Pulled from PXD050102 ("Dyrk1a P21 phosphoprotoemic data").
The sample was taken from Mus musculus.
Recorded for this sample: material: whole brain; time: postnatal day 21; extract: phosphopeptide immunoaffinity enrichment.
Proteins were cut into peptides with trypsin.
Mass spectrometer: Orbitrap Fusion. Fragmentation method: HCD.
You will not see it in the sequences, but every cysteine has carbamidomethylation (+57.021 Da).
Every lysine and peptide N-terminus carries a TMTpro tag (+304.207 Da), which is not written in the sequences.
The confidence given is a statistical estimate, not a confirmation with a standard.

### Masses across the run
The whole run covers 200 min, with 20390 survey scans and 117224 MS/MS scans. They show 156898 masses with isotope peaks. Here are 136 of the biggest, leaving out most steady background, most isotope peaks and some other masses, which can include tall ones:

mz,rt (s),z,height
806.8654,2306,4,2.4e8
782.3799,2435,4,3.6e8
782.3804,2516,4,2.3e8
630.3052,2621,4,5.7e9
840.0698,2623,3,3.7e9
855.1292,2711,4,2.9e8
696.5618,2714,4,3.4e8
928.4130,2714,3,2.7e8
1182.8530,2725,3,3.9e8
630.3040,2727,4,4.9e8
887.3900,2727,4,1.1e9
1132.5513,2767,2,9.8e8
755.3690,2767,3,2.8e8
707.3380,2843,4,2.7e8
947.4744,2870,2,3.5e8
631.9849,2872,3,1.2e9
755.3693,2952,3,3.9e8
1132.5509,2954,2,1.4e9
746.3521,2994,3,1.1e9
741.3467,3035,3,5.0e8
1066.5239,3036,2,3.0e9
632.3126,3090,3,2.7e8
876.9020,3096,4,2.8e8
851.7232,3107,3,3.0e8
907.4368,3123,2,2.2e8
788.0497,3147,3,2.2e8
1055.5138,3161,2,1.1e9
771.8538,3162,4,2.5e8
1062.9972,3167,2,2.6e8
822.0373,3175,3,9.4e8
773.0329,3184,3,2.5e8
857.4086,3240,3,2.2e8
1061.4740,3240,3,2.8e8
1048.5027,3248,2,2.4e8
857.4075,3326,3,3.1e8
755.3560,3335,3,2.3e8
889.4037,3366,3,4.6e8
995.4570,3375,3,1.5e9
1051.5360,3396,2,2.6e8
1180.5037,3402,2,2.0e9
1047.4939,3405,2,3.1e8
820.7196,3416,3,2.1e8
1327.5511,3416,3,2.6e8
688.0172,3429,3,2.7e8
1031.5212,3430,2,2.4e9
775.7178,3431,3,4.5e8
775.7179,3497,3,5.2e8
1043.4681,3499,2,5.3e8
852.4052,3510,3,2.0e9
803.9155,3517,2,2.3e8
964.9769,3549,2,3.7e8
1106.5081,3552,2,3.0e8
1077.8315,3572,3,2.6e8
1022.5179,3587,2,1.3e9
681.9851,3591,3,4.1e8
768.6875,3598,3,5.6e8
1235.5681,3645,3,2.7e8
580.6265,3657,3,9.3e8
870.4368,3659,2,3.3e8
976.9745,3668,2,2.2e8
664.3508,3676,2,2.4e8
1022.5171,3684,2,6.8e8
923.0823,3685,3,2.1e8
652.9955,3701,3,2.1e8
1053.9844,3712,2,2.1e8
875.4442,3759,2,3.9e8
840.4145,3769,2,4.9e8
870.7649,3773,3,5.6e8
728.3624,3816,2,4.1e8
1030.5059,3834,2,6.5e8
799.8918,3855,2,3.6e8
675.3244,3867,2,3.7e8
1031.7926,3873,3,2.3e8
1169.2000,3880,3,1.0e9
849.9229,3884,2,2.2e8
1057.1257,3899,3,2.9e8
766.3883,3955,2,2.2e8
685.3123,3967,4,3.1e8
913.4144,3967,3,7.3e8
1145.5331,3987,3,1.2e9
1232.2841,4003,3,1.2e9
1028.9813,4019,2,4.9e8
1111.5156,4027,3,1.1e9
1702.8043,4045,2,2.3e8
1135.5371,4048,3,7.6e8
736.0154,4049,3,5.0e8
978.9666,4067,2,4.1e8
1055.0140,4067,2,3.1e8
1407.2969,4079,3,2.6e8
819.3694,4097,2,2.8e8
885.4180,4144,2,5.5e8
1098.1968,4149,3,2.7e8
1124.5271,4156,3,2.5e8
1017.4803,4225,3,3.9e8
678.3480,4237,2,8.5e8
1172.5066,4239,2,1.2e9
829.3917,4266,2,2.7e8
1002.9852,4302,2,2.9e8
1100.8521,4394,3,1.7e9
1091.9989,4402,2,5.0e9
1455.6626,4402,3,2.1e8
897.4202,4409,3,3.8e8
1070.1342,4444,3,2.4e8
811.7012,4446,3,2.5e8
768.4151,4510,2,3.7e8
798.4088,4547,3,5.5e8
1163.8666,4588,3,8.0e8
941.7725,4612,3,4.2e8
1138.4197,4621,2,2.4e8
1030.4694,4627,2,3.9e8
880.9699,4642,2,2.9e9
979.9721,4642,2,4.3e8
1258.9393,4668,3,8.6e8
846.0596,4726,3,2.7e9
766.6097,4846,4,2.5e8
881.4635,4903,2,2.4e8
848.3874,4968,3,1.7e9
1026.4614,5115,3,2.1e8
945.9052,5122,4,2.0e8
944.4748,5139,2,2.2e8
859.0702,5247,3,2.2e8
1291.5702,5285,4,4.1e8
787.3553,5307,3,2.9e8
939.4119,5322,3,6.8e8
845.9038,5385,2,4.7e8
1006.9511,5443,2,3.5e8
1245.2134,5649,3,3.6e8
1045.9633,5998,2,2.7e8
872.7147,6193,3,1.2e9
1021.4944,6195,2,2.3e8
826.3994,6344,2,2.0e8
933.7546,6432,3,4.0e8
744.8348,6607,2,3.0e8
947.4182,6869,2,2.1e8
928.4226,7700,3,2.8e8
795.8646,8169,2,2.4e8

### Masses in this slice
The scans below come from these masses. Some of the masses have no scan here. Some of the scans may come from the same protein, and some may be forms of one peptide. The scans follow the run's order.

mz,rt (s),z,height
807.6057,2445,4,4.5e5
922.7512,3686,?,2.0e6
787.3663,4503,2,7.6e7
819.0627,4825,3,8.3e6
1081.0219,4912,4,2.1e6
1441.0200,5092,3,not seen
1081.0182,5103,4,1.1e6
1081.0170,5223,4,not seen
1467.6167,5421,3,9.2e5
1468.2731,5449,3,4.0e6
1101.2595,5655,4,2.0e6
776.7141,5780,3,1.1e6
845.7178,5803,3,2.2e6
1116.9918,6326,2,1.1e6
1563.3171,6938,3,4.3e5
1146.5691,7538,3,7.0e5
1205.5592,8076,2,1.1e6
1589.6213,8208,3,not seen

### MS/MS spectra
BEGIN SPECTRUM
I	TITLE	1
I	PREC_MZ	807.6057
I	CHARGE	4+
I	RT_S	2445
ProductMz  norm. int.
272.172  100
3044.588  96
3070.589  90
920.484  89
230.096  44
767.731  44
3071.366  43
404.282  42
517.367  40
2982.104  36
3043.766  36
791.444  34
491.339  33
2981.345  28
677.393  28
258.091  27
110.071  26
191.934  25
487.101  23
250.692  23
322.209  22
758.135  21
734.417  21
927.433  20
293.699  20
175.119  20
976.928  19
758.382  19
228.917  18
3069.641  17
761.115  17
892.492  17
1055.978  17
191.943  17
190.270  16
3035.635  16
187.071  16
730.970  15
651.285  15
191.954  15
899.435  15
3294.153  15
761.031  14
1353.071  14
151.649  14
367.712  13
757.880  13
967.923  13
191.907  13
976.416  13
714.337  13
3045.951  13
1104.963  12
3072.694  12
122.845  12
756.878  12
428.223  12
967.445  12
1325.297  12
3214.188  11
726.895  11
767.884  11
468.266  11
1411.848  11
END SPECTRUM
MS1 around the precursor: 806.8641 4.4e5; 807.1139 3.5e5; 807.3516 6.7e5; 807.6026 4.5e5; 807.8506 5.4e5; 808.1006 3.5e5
What each peak is: y(1) (175.119), y(2) (272.172), b(1) (404.282), b(2) (517.367), b(3) (677.393), b(4) (734.417), b(5) (791.444), b(6) (920.484), y(4)-H3PO4 (428.223), a(6) (892.492), imm. H (110.071)
Best candidate: VLCGGEPCPENGRSPGSVST(+79.97)HHSS(+79.97)PR with an M+2 precursor
Probability correct: 25%
Other candidates: VLCGGEPCPENGRSPGSVS(+79.97)THHSS(+79.97)PR with an M+2 precursor [15%]; VLCGGEPCPENGRS(+79.97)PGSVSTHHSS(+79.97)PR with an M+2 precursor [10%]; VLCGGEPCPENGRSPGS(+79.97)VSTHHSS(+79.97)PR with an M+2 precursor [10%]; another sequence or form [40%]
The peaks do not settle the modification site.
Source protein: Membrane-associated guanylate kinase, WW and PDZ domain-containing protein 2 (Magi2, Q9WVQ1), if the peptide is right

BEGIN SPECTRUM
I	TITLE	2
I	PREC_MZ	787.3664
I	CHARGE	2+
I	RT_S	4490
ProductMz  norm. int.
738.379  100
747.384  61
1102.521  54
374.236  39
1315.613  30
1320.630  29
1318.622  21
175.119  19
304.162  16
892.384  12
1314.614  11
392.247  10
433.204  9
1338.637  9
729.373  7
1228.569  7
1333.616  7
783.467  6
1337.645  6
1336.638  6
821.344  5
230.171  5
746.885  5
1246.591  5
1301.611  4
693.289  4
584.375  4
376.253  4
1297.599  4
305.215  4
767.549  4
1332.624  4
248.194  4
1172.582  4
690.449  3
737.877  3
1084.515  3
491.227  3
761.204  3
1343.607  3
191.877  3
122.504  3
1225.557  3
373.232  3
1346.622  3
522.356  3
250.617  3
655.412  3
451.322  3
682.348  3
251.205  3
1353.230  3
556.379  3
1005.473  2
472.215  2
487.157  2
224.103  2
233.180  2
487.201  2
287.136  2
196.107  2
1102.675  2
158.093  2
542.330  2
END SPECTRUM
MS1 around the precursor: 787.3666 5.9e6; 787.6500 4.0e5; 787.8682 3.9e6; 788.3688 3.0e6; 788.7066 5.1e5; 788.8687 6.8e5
What each peak is: y(1) (175.119), y(2) (304.162), y(3) (433.204), y(5) (693.289), y(6) (821.344), y(7) (892.384), y(8) (1005.473), y(9) (1102.521), b(1) (472.215), b(3) (682.348), y(1)-NH3 (158.093), y(2)-NH3 (287.136), y(9)-H2O (1084.515), b(3)-H3PO4 (584.375), b(4)-H3PO4 (655.412), b(5)-H3PO4 (783.467), parent-H3PO4(2+) (738.379), whole tag (305.215)
Best candidate: S(+79.97)PLAQMEEER
Probability correct: 99%
Other candidates: none
Source protein: Septin-7 (Septin7, O55131)

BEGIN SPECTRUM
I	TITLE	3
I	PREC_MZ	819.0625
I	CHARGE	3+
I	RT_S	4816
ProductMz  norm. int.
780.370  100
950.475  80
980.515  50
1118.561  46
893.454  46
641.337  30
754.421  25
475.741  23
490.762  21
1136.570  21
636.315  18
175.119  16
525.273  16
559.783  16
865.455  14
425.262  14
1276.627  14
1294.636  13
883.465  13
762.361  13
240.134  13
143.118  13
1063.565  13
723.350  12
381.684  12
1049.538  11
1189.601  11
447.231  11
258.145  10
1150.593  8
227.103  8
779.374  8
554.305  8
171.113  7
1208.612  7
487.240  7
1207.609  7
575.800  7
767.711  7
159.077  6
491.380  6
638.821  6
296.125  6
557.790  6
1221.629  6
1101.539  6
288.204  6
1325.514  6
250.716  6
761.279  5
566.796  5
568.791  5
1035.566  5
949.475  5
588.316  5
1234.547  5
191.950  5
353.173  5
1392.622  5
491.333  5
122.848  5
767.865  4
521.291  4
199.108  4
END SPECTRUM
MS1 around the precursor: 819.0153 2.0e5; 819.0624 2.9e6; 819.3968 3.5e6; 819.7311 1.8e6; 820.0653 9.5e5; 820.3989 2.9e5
What each peak is: y(1) (175.119), y(2) (288.204), y(3) (425.262), y(4) (554.305), y(5) (641.337), y(6) (754.421), y(7) (883.465), y(8) (980.515), y(8)(2+) (490.762), y(10) (1234.547), y(12) (1392.622), b(2) (521.291), b(3) (636.315), b(4) (723.350), b(5) (780.370), b(6) (893.454), b(7) (950.475), b(8) (1063.565), b(9) (1150.593), b(10) (1221.629), y(7)-H2O (865.455), y(9)-H3PO4 (1049.538), y(9)-H3PO4(2+) (525.273), y(10)-H3PO4 (1136.570), y(10)-H3PO4(2+) (568.791), y(11)-H3PO4 (1207.609), y(12)-H3PO4 (1294.636), b(5)-H2O (762.361), a(8) (1035.566), internal GI-CO (143.118), internal SA (159.077), internal GI (171.113), internal PE-CO (199.108), internal PE (227.103), internal SGI-H2O (240.134), internal SGI (258.145), y(11)-H3PO4+i (1208.612)
Best candidate: SEDSGIGLSASS(+79.97)PELSEHLR
Probability correct: 99%
Other candidates: none
Source protein: Protein DOP1B (Dop1b, Q3UHQ6)

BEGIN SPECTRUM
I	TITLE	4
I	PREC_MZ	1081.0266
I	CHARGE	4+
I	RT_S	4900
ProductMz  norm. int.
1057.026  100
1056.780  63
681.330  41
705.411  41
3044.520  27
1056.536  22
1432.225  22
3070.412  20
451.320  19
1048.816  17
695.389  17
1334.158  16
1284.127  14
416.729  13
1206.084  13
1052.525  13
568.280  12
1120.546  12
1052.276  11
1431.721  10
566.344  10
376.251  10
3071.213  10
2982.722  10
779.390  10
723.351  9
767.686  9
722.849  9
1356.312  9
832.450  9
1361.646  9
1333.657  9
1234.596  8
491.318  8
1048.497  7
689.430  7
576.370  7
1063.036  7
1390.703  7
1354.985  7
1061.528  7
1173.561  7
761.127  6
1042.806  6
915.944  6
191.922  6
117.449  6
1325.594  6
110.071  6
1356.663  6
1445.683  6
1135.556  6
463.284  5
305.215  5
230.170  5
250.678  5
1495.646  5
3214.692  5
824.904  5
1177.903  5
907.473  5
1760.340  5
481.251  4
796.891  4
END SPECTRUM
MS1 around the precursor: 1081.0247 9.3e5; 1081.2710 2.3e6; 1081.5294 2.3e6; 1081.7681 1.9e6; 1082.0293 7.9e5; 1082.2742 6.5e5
What each peak is: y(1) (451.320), y(2) (566.344), y(3) (695.389), y(4) (832.450), y(4)(2+) (416.729), y(5)(2+) (481.251), y(7) (1135.556), y(7)(2+) (568.280), y(9) (1361.646), y(9)(2+) (681.330), b(1) (376.251), b(2) (463.284), b(3) (576.370), b(4) (705.411), b(16)(2+) (1063.036), b(17)(2+) (1120.546), b(19)(2+) (1206.084), b(20)(2+) (1234.596), b(21)(2+) (1284.127), b(22)(2+) (1333.657), y(10)-H3PO4(2+) (722.849), y(11)-H3PO4(2+) (779.390), b(24)-H3PO4(2+) (1431.721), parent-H3PO4(4+) (1056.536), imm. H (110.071), whole tag (305.215), y(10)-H3PO4(2+)+i (723.351), parent-H3PO4(4+)+i (1056.780), parent-H3PO4(4+)+2i (1057.026), b(22)(2+)+i (1334.158), b(24)-H3PO4(2+)+i (1432.225)
Best candidate: ASIEPPEEEEEERPVVN(+0.98)GNGVVIT(+79.97)PESSEHEDK
Probability correct: 75%
Other candidates: ASIEPPEEEEEERPVVNGN(+0.98)GVVIT(+79.97)PESSEHEDK [15%]
Source protein: Membrane-associated guanylate kinase, WW and PDZ domain-containing protein 2 (Magi2, Q9WVQ1)

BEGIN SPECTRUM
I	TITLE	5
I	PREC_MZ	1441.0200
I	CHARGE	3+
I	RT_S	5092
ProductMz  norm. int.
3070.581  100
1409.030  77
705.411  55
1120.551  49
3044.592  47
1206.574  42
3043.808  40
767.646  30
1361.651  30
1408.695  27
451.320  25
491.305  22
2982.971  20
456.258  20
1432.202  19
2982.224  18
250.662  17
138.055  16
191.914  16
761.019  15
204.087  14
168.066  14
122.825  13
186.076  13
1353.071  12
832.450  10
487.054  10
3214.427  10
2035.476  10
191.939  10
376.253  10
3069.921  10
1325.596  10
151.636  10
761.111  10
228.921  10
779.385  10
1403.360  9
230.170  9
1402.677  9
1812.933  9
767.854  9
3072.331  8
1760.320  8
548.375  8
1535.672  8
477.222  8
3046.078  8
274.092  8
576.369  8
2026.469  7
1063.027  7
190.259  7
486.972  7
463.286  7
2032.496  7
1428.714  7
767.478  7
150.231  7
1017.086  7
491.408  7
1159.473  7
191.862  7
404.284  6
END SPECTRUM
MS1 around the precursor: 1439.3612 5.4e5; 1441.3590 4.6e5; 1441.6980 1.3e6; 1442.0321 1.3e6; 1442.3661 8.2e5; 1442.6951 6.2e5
What each peak is: y(1) (451.320), y(4) (832.450), y(9) (1361.651), y(28)(2+) (1760.320), b(1) (376.253), b(2) (463.286), b(3) (576.369), b(4) (705.411), b(16)(2+) (1063.027), b(17)(2+) (1120.551), y(11)-H3PO4(2+) (779.385), y(14)-H3PO4 (1812.933), a(3) (548.375)
Best candidate: ASIEPPEEEEEERPVVN(+0.98)GNGVVIT(+79.97)PESSEHEDK
Probability correct: 85%
Other candidates: another sequence or form [15%]
Source protein: Membrane-associated guanylate kinase, WW and PDZ domain-containing protein 2 (Magi2, Q9WVQ1)

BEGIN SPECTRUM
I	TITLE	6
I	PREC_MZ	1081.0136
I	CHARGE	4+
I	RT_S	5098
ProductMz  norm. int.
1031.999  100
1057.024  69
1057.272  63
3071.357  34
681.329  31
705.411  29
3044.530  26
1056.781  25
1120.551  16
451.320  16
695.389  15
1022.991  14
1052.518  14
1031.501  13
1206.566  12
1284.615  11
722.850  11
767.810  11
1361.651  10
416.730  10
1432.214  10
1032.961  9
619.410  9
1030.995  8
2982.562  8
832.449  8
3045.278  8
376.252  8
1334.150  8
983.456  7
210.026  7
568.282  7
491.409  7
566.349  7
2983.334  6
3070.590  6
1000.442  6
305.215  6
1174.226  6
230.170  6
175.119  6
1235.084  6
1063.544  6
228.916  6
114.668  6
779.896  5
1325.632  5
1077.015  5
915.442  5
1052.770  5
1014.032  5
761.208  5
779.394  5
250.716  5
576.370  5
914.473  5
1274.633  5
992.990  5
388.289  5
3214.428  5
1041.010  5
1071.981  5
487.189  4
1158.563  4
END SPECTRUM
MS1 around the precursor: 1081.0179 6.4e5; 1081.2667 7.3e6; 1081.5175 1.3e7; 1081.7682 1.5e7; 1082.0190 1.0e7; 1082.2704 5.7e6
Same neutral mass as scan 5, at another charge and at about the same time. Recurring here: scan 5's b(1), b(3), b(4), b(17)(2+), y(1), y(4) and y(9).
What each peak is: y(1) (451.320), y(2) (566.349), y(3) (695.389), y(4) (832.449), y(4)(2+) (416.730), y(7)(2+) (568.282), y(9) (1361.651), y(9)(2+) (681.329), b(1) (376.252), b(3) (576.370), b(4) (705.411), b(13)(2+) (915.442), b(17)(2+) (1120.551), y(6)-NH3 (1031.501), y(10)-H3PO4(2+) (722.850), y(11)-H3PO4(2+) (779.394), whole tag (305.215), y(11)-H3PO4(2+)+i (779.896)
Best candidate: ASIEPPEEEEEERPVVN(+0.98)GNGVVIT(+79.97)PESSEHEDK
Probability correct: 80%
Other candidates: ASIEPPEEEEEERPVVNGN(+0.98)GVVIT(+79.97)PESSEHEDK [10%]
Source protein: Membrane-associated guanylate kinase, WW and PDZ domain-containing protein 2 (Magi2, Q9WVQ1)

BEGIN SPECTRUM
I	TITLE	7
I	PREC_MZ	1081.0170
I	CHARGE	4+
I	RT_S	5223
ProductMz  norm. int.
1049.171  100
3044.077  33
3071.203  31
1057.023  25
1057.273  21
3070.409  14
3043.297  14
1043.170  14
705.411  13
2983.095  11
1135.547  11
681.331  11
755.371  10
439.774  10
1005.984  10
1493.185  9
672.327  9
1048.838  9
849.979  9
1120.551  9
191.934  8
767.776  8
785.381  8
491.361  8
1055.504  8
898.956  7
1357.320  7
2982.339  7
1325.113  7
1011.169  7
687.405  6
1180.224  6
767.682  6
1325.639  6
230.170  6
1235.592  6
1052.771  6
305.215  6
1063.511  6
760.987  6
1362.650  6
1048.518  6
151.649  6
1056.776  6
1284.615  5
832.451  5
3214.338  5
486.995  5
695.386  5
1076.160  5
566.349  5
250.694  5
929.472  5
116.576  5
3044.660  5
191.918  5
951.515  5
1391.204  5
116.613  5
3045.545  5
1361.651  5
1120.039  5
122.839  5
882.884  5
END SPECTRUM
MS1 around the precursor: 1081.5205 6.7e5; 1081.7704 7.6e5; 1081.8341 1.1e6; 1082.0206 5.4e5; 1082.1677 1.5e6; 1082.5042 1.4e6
What each peak is: y(2) (566.349), y(3) (695.386), y(4) (832.451), y(6) (1048.518), y(7) (1135.547), y(9) (1361.651), y(9)(2+) (681.331), b(4) (705.411), b(17)(2+) (1120.039), y(9)-H2O(2+) (672.327), b(4)-H2O (687.405), whole tag (305.215), y(9)+i (1362.650)
Best candidate: ASIEPPEEEEEERPVVNGNGVVIT(+79.97)PESSEHEDK with an M+1 precursor
Probability correct: 30%
Other candidates: AS(+79.97)IEPPEEEEEERPVVN(+0.98)GNGVVITPESSEHEDK [25%]; AS(+79.97)IEPPEEEEEERPVVNGN(+0.98)GVVITPESSEHEDK [25%]; AS(+79.97)IEPPEEEEEERPVVNGNGVVITPESSEHEDK with an M+1 precursor [5%]
Source protein: Membrane-associated guanylate kinase, WW and PDZ domain-containing protein 2 (Magi2, Q9WVQ1)

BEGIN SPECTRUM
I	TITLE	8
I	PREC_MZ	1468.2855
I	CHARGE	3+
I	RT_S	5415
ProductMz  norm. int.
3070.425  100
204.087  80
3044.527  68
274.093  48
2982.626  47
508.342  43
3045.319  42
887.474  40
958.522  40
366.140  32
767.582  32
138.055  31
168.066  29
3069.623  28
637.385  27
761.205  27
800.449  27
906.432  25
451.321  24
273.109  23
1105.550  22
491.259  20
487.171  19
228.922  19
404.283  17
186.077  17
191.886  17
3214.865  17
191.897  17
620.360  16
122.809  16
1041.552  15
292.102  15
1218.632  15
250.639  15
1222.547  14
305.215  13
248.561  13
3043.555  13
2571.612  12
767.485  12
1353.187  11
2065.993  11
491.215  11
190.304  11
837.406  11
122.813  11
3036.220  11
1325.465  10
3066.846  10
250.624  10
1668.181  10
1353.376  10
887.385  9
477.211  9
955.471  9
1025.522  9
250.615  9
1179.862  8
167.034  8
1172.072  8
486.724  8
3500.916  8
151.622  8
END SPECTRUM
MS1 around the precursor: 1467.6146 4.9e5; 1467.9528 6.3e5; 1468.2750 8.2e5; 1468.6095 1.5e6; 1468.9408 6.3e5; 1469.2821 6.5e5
What each peak is: y(1) (451.321), y(2) (508.342), y(3) (637.385), y(4) (800.449), y(5) (887.474), y(6) (958.522), y(7) (1105.550), y(8) (1218.632), b(1) (404.283), b(3) (620.360), b(5) (837.406), y(7)-CH4SO (1041.552), b(6)-H3PO4 (906.432), whole tag (305.215)
Best candidate: VTDCGS(+79.97)PEDSGPQDEPSYCNSEDSGQLM(+15.99)ASYEGK with an M+2 precursor
Probability correct: 45%
Other candidates: VTDCGS(+79.97)PEDSGPQDEPSYCN(+0.98)SEDSGQLM(+15.99)ASYEGK with an M+1 precursor [30%]; VTDCGS(+79.97)PEDSGPQDEPSYCNSEDSGQ(+0.98)LM(+15.99)ASYEGK with an M+1 precursor [5%]; another sequence or form [20%]
Deamidation and a 13C precursor both add about 1 Da.
Source protein: Non-lysosomal glucosylceramidase (Gba2, Q69ZF3), if the peptide is right

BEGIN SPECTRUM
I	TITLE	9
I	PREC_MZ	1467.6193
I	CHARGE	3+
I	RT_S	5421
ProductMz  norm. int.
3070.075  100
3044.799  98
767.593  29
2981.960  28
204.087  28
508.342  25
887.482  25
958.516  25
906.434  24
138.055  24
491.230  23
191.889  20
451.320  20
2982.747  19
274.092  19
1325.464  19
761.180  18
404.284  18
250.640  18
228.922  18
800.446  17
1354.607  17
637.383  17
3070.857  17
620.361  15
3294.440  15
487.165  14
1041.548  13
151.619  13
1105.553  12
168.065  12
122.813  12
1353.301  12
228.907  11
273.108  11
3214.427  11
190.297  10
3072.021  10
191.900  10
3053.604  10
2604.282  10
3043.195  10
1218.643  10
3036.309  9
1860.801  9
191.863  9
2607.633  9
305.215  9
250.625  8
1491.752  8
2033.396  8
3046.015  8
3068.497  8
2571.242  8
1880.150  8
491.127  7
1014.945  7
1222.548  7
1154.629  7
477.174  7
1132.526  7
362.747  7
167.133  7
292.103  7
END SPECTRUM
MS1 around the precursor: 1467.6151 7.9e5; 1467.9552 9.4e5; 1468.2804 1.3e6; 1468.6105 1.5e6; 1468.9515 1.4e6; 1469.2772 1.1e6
What each peak is: y(1) (451.320), y(2) (508.342), y(3) (637.383), y(4) (800.446), y(5) (887.482), y(6) (958.516), y(7) (1105.553), y(8) (1218.643), b(1) (404.284), b(3) (620.361), y(7)-CH4SO (1041.548), b(6)-H3PO4 (906.434), b(8)-H3PO4 (1132.526), b(15)-H3PO4 (1860.801), whole tag (305.215)
Best candidate: VTDCGS(+79.97)PEDSGPQDEPSYCNSEDSGQLM(+15.99)ASYEGK
Probability correct: 85%
Other candidates: another sequence or form [15%]
Source protein: Non-lysosomal glucosylceramidase (Gba2, Q69ZF3)

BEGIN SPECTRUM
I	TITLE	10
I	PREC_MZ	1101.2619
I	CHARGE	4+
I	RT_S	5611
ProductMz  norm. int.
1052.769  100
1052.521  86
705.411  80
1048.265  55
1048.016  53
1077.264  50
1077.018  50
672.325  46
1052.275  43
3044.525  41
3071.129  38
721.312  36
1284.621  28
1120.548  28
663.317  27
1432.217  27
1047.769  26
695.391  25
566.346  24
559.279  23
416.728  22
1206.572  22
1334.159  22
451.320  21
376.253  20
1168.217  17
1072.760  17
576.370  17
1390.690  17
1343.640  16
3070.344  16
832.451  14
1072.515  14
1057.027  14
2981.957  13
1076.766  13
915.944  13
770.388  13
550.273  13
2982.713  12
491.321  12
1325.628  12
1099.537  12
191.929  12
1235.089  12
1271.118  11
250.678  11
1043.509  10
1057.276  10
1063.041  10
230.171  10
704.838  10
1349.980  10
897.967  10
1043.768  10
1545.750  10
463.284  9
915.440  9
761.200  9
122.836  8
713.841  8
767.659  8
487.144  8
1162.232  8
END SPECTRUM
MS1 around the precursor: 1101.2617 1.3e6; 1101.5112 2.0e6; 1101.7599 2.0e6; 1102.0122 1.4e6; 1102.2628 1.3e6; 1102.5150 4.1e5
What each peak is: y(1) (451.320), y(2) (566.346), y(3) (695.391), y(4) (832.451), y(4)(2+) (416.728), y(9)(2+) (721.312), b(1) (376.253), b(2) (463.284), b(3) (576.370), b(4) (705.411), b(13)(2+) (915.440), b(16)(2+) (1063.041), b(17)(2+) (1120.548), y(7)-H3PO4(2+) (559.279), y(9)-H3PO4 (1343.640), y(9)-H3PO4(2+) (672.325), b(13)(2+)+i (915.944)
Best candidate: ASIEPPEEEEEERPVVN(+0.98)GNGVVIT(+79.97)PES(+79.97)SEHEDK with an M+1 precursor
Probability correct: 80%
Other candidates: another sequence or form [20%]
Source protein: Membrane-associated guanylate kinase, WW and PDZ domain-containing protein 2 (Magi2, Q9WVQ1), if the peptide is right

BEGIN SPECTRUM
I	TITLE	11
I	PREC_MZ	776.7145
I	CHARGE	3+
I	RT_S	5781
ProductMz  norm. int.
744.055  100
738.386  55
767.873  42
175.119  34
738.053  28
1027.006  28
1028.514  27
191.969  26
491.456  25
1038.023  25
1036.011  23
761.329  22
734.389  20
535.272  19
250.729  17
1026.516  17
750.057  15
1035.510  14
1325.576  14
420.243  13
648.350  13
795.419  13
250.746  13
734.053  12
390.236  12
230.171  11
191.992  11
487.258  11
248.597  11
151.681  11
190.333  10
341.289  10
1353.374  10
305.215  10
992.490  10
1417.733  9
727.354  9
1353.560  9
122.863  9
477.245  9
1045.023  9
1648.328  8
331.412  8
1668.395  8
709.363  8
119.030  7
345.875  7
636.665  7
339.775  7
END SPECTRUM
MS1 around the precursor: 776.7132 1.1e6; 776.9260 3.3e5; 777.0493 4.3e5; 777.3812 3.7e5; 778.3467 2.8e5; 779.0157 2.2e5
What each peak is: y(1) (175.119), y(4)(2+) (390.236), b(1) (420.243), b(2) (535.272), b(3) (648.350), b(4) (795.419), b(13)-H3PO4(2+) (1028.514), parent-H3PO4(3+) (744.055), whole tag (305.215)
Best candidate: DDIFSS(+79.97)LEEEGKDR
Probability correct: 35%
Other candidates: DDIFS(+79.97)SLEEEGKDR [30%]; another sequence or form [35%]
The peaks do not settle the modification site.
Source protein: Emerin (Emd, O08579), if the peptide is right

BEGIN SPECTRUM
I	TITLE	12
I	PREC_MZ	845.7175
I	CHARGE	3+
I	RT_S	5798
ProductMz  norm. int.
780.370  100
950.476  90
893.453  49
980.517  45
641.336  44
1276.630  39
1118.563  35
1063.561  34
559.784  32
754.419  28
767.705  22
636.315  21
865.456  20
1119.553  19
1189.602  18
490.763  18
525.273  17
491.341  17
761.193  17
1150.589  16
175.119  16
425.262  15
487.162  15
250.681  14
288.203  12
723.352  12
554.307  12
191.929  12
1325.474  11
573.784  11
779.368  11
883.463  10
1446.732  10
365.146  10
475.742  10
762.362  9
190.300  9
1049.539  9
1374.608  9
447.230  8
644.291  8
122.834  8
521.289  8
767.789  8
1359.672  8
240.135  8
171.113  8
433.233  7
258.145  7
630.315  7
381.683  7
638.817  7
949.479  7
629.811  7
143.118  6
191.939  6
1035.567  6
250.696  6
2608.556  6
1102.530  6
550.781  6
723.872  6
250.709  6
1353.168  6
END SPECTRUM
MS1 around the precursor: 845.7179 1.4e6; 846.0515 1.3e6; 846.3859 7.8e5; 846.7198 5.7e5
Compared with scan 3, this peptide measures about 79.97 Da heavier. Recurring here: that scan's y(2), y(3), y(4), y(5), y(6), y(7), y(8) and y(8)(2+).
What each peak is: y(1) (175.119), y(2) (288.203), y(3) (425.262), y(4) (554.307), y(5) (641.336), y(6) (754.419), y(7) (883.463), y(8) (980.517), y(8)(2+) (490.763), b(2) (521.289), b(3) (636.315), b(4) (723.352), b(5) (780.370), b(6) (893.453), b(7) (950.476), b(8) (1063.561), b(9) (1150.589), y(7)-H2O (865.456), y(7)-H2O(2+) (433.233), y(9)-H3PO4 (1049.539), y(9)-H3PO4(2+) (525.273), y(11)-H3PO4(2+) (644.291), y(12)-H3PO4 (1374.608), b(5)-H2O (762.362), a(8) (1035.567), internal GI-CO (143.118), internal GI (171.113), internal SGI-H2O (240.135), internal SGI (258.145)
Best candidate: SEDSGIGLSAS(+79.97)S(+79.97)PELSEHLR
Probability correct: 99%
Other candidates: none
Source protein: Protein DOP1B (Dop1b, Q3UHQ6)

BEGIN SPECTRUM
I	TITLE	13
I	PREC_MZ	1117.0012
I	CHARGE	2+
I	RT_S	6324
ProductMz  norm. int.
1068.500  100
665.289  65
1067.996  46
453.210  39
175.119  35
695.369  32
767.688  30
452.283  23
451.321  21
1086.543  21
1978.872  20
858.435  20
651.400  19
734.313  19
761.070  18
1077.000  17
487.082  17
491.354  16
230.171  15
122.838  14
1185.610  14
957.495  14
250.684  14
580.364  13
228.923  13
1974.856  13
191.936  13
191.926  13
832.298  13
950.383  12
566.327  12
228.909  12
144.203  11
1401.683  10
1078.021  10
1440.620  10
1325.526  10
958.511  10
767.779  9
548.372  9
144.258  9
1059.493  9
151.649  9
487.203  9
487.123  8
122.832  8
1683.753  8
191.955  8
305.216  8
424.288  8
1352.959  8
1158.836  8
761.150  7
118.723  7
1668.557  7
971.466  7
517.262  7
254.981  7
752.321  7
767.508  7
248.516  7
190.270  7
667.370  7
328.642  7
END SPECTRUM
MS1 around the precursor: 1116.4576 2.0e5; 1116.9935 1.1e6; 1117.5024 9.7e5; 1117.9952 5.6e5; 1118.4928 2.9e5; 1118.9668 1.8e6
What each peak is: y(1) (175.119), y(3) (453.210), y(5) (665.289), b(1) (452.283), b(2) (566.327), b(3) (695.369), b(4) (858.435), b(5) (957.495), b(6) (1086.543), b(7) (1185.610), b(9) (1401.683), y(6)-H3PO4 (734.313), y(8)-H3PO4 (950.383), y(12)-H3PO4 (1440.620), a(1) (424.288), a(3) (667.370), parent-H3PO4(2+) (1067.996), whole tag (305.216), parent-H3PO4(2+)+i (1068.500)
Best candidate: FNEYVEVTDS(+79.97)PDYDR
Probability correct: 90%
Other candidates: none
Source protein: Phosphatase and actin regulator (Phactr2, Q91VK6)

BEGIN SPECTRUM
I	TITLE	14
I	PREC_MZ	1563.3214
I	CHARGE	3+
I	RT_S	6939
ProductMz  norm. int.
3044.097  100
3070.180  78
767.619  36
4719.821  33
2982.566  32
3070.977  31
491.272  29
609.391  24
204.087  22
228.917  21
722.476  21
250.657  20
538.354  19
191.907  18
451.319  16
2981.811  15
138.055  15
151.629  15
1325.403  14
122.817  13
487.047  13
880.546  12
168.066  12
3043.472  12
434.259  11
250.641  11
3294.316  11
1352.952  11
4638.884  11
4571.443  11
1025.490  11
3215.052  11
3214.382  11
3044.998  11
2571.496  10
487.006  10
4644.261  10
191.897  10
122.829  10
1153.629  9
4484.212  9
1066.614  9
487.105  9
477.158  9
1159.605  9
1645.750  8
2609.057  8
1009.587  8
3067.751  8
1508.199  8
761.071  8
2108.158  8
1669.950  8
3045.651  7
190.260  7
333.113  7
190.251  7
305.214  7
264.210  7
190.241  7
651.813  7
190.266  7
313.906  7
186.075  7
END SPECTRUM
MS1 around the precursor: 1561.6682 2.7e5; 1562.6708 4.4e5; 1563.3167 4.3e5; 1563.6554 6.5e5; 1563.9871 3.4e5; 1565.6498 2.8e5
What each peak is: y(1) (451.319), y(2) (538.354), y(3) (609.391), y(4) (722.476), y(6) (880.546), y(7) (1009.587), y(8) (1066.614), b(1) (434.259), b(6) (1025.490), whole tag (305.214)
Best candidate: EYQANDS(+79.97)DSDGPILYTDDDDEEDDDDDSSGESALASK with an M+1 precursor
Probability correct: 40%
Other candidates: EYQANDSDS(+79.97)DGPILYTDDDDEEDDDDDSSGESALASK with an M+1 precursor [25%]; EYQANDSDSDGPILYTDDDDEEDDDDDS(+79.97)SGESALASK with an M+1 precursor [10%]; EYQANDSDSDGPILYT(+79.97)DDDDEEDDDDDSSGESALASK with an M+1 precursor [5%]; another sequence or form [20%]
The peaks do not settle the modification site.
Source protein: Phosphatase and actin regulator (Phactr2, Q91VK6)

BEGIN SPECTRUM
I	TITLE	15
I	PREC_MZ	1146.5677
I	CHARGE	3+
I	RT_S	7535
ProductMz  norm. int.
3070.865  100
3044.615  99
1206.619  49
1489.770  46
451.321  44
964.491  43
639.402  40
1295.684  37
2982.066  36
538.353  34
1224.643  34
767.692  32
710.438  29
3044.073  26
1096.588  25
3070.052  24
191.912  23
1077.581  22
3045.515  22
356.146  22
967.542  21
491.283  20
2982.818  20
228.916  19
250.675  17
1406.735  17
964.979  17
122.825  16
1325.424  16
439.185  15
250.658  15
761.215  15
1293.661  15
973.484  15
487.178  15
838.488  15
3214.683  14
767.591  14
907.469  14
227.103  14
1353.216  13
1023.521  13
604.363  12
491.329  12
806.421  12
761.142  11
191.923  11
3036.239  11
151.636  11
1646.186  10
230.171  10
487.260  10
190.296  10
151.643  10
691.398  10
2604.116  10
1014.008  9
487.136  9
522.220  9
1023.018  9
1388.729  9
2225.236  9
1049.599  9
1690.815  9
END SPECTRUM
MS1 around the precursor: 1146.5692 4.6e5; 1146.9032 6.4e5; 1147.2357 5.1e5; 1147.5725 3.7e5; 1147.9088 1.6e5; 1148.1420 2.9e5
What each peak is: y(1) (451.321), y(2) (538.353), y(3) (639.402), y(4) (710.438), y(5) (838.488), y(6) (967.542), y(7) (1096.588), y(9) (1224.643), y(10) (1295.684), b(2) (491.283), b(3) (604.363), b(4) (691.398), b(5) (806.421), b(6) (907.469), b(7) (964.491), b(8) (1077.581), b(9) (1206.619), b(10) (1293.661), b(11) (1406.735), b(11)-H2O (1388.729), b(12)-H3PO4 (1489.770), internal PE (227.103), internal PEE (356.146)
Best candidate: GELSDTGIESLT(+79.97)PEETVAGAEEQATSK
Probability correct: 90%
Other candidates: GELSDTGIESLTPEET(+79.97)VAGAEEQATSK [10%]
The peaks do not settle the modification site.
Source protein: Phosphatase and actin regulator (Phactr2, Q91VK6)

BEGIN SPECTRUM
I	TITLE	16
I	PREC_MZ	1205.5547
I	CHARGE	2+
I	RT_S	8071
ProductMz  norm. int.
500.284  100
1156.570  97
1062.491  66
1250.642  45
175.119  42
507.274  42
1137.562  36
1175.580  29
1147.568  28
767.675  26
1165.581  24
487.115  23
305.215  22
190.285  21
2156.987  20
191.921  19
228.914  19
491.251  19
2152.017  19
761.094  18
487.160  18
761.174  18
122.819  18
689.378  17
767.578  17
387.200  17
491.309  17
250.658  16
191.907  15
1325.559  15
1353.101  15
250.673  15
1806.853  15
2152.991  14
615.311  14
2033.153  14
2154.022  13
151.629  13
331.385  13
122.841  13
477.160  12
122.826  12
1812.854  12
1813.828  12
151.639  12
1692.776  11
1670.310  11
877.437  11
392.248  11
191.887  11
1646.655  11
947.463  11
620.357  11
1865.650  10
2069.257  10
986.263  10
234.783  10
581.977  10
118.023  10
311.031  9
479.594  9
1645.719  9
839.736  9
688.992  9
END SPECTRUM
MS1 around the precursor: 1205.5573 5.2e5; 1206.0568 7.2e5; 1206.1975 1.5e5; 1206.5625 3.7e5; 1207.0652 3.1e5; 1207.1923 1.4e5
What each peak is: y(1) (175.119), y(3) (387.200), y(4) (500.284), y(5) (615.311), y(7) (877.437), y(9) (1137.562), y(10) (1250.642), b(1) (392.248), b(2) (507.274), b(3) (620.357), y(14)-H3PO4 (1692.776), b(4)-H3PO4 (689.378), b(6)-H3PO4 (947.463), b(7)-H3PO4 (1062.491), b(8)-H3PO4 (1175.580), b(13)-H3PO4 (1812.854), parent-H3PO4(2+) (1156.570), internal YVDL (491.251), whole tag (305.215)
Best candidate: SDLS(+79.97)EEDLPYYVDLPDR
Probability correct: 99%
Other candidates: none
Source protein: Protein DOP1B (Dop1b, Q3UHQ6)

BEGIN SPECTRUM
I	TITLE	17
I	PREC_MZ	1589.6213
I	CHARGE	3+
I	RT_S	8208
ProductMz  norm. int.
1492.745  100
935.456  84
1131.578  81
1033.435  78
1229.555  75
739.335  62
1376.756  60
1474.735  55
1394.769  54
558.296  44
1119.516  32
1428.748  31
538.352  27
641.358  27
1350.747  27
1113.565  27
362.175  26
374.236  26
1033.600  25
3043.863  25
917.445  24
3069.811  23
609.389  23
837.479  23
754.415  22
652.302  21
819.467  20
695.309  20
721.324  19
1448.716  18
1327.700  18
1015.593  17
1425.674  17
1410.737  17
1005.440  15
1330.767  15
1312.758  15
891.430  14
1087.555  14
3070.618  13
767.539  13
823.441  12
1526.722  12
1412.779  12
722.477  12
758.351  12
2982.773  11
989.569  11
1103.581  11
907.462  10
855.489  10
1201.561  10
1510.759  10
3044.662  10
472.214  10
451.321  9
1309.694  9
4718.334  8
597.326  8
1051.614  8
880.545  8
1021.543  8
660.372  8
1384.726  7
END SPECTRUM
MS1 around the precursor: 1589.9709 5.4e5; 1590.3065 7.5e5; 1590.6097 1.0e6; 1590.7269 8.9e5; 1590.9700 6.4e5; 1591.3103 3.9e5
What each peak is: y(1) (451.321), y(2) (538.352), y(3) (609.389), y(4) (722.477), y(6) (880.545), b(2) (597.326), y(10)-NH3(2+) (652.302)
Best candidate: EYQANDS(+79.97)DSDGPILYTDDDDEEDDDDDSS(+79.97)GESALASK
Probability correct: 15%
Other candidates: EYQANDS(+79.97)DSDGPILYTDDDDEEDDDDDS(+79.97)SGESALASK [15%]; EYQANDSDS(+79.97)DGPILYTDDDDEEDDDDDSS(+79.97)GESALASK [5%]; EYQANDSDS(+79.97)DGPILYTDDDDEEDDDDDS(+79.97)SGESALASK [5%]; another sequence or form [60%]
The peaks do not settle the modification site.
Source protein: Phosphatase and actin regulator (Phactr2, Q91VK6), if the peptide is right

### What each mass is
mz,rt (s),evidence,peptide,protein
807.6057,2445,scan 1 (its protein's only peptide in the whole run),VLCGGEPCPENGRSPGSVST(+79.97)HHSS(+79.97)PR with an M+2 precursor (only a guess),"Magi2, if the peptide is right (rests on one peptide)"
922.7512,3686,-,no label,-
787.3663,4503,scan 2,S(+79.97)PLAQMEEER,Septin7
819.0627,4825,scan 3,SEDSGIGLSASS(+79.97)PELSEHLR,Dop1b
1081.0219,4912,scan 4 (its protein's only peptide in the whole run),ASIEPPEEEEEERPVVN(+0.98)GNGVVIT(+79.97)PESSEHEDK (uncertain),Magi2 (rests on one peptide)
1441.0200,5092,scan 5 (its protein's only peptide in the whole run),ASIEPPEEEEEERPVVN(+0.98)GNGVVIT(+79.97)PESSEHEDK,Magi2 (rests on one peptide)
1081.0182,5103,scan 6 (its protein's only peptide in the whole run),ASIEPPEEEEEERPVVN(+0.98)GNGVVIT(+79.97)PESSEHEDK (uncertain),Magi2 (rests on one peptide)
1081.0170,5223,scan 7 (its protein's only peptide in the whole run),ASIEPPEEEEEERPVVNGNGVVIT(+79.97)PESSEHEDK with an M+1 precursor (modification uncertain),Magi2 (rests on one peptide)
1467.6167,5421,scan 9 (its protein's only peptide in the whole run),VTDCGS(+79.97)PEDSGPQDEPSYCNSEDSGQLM(+15.99)ASYEGK,Gba2 (rests on one peptide)
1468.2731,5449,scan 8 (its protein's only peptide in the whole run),VTDCGS(+79.97)PEDSGPQDEPSYCNSEDSGQLM(+15.99)ASYEGK with an M+2 precursor (only a guess),"Gba2, if the peptide is right (rests on one peptide)"
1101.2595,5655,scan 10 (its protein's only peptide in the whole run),ASIEPPEEEEEERPVVN(+0.98)GNGVVIT(+79.97)PES(+79.97)SEHEDK with an M+1 precursor (uncertain),"Magi2, if the peptide is right (rests on one peptide)"
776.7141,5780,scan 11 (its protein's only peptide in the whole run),DDIFSS(+79.97)LEEEGKDR (only a guess),"Emd, if the peptide is right (rests on one peptide)"
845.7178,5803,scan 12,SEDSGIGLSAS(+79.97)S(+79.97)PELSEHLR,Dop1b
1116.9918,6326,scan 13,FNEYVEVTDS(+79.97)PDYDR,Phactr2
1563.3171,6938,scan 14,EYQANDS(+79.97)DSDGPILYTDDDDEEDDDDDSSGESALASK with an M+1 precursor (site uncertain),Phactr2
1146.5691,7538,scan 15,GELSDTGIESLT(+79.97)PEETVAGAEEQATSK (site uncertain),Phactr2
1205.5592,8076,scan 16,SDLS(+79.97)EEDLPYYVDLPDR,Dop1b
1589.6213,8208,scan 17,EYQANDS(+79.97)DSDGPILYTDDDDEEDDDDDSS(+79.97)GESALASK (only a guess),"Phactr2, if the peptide is right"

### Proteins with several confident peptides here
- Scans 3, 12 and 16: 2 peptides of Protein DOP1B (Dop1b, Q3UHQ6). These scans cover residues 586-605 and 1080-1096 of its 2295 residues.
- Scans 13, 14 and 15: 3 peptides of Phosphatase and actin regulator (Phactr2, Q91VK6). These scans cover residues 334-360, 475-511 and 615-629 of its 673 residues. Scan 17 may belong here too.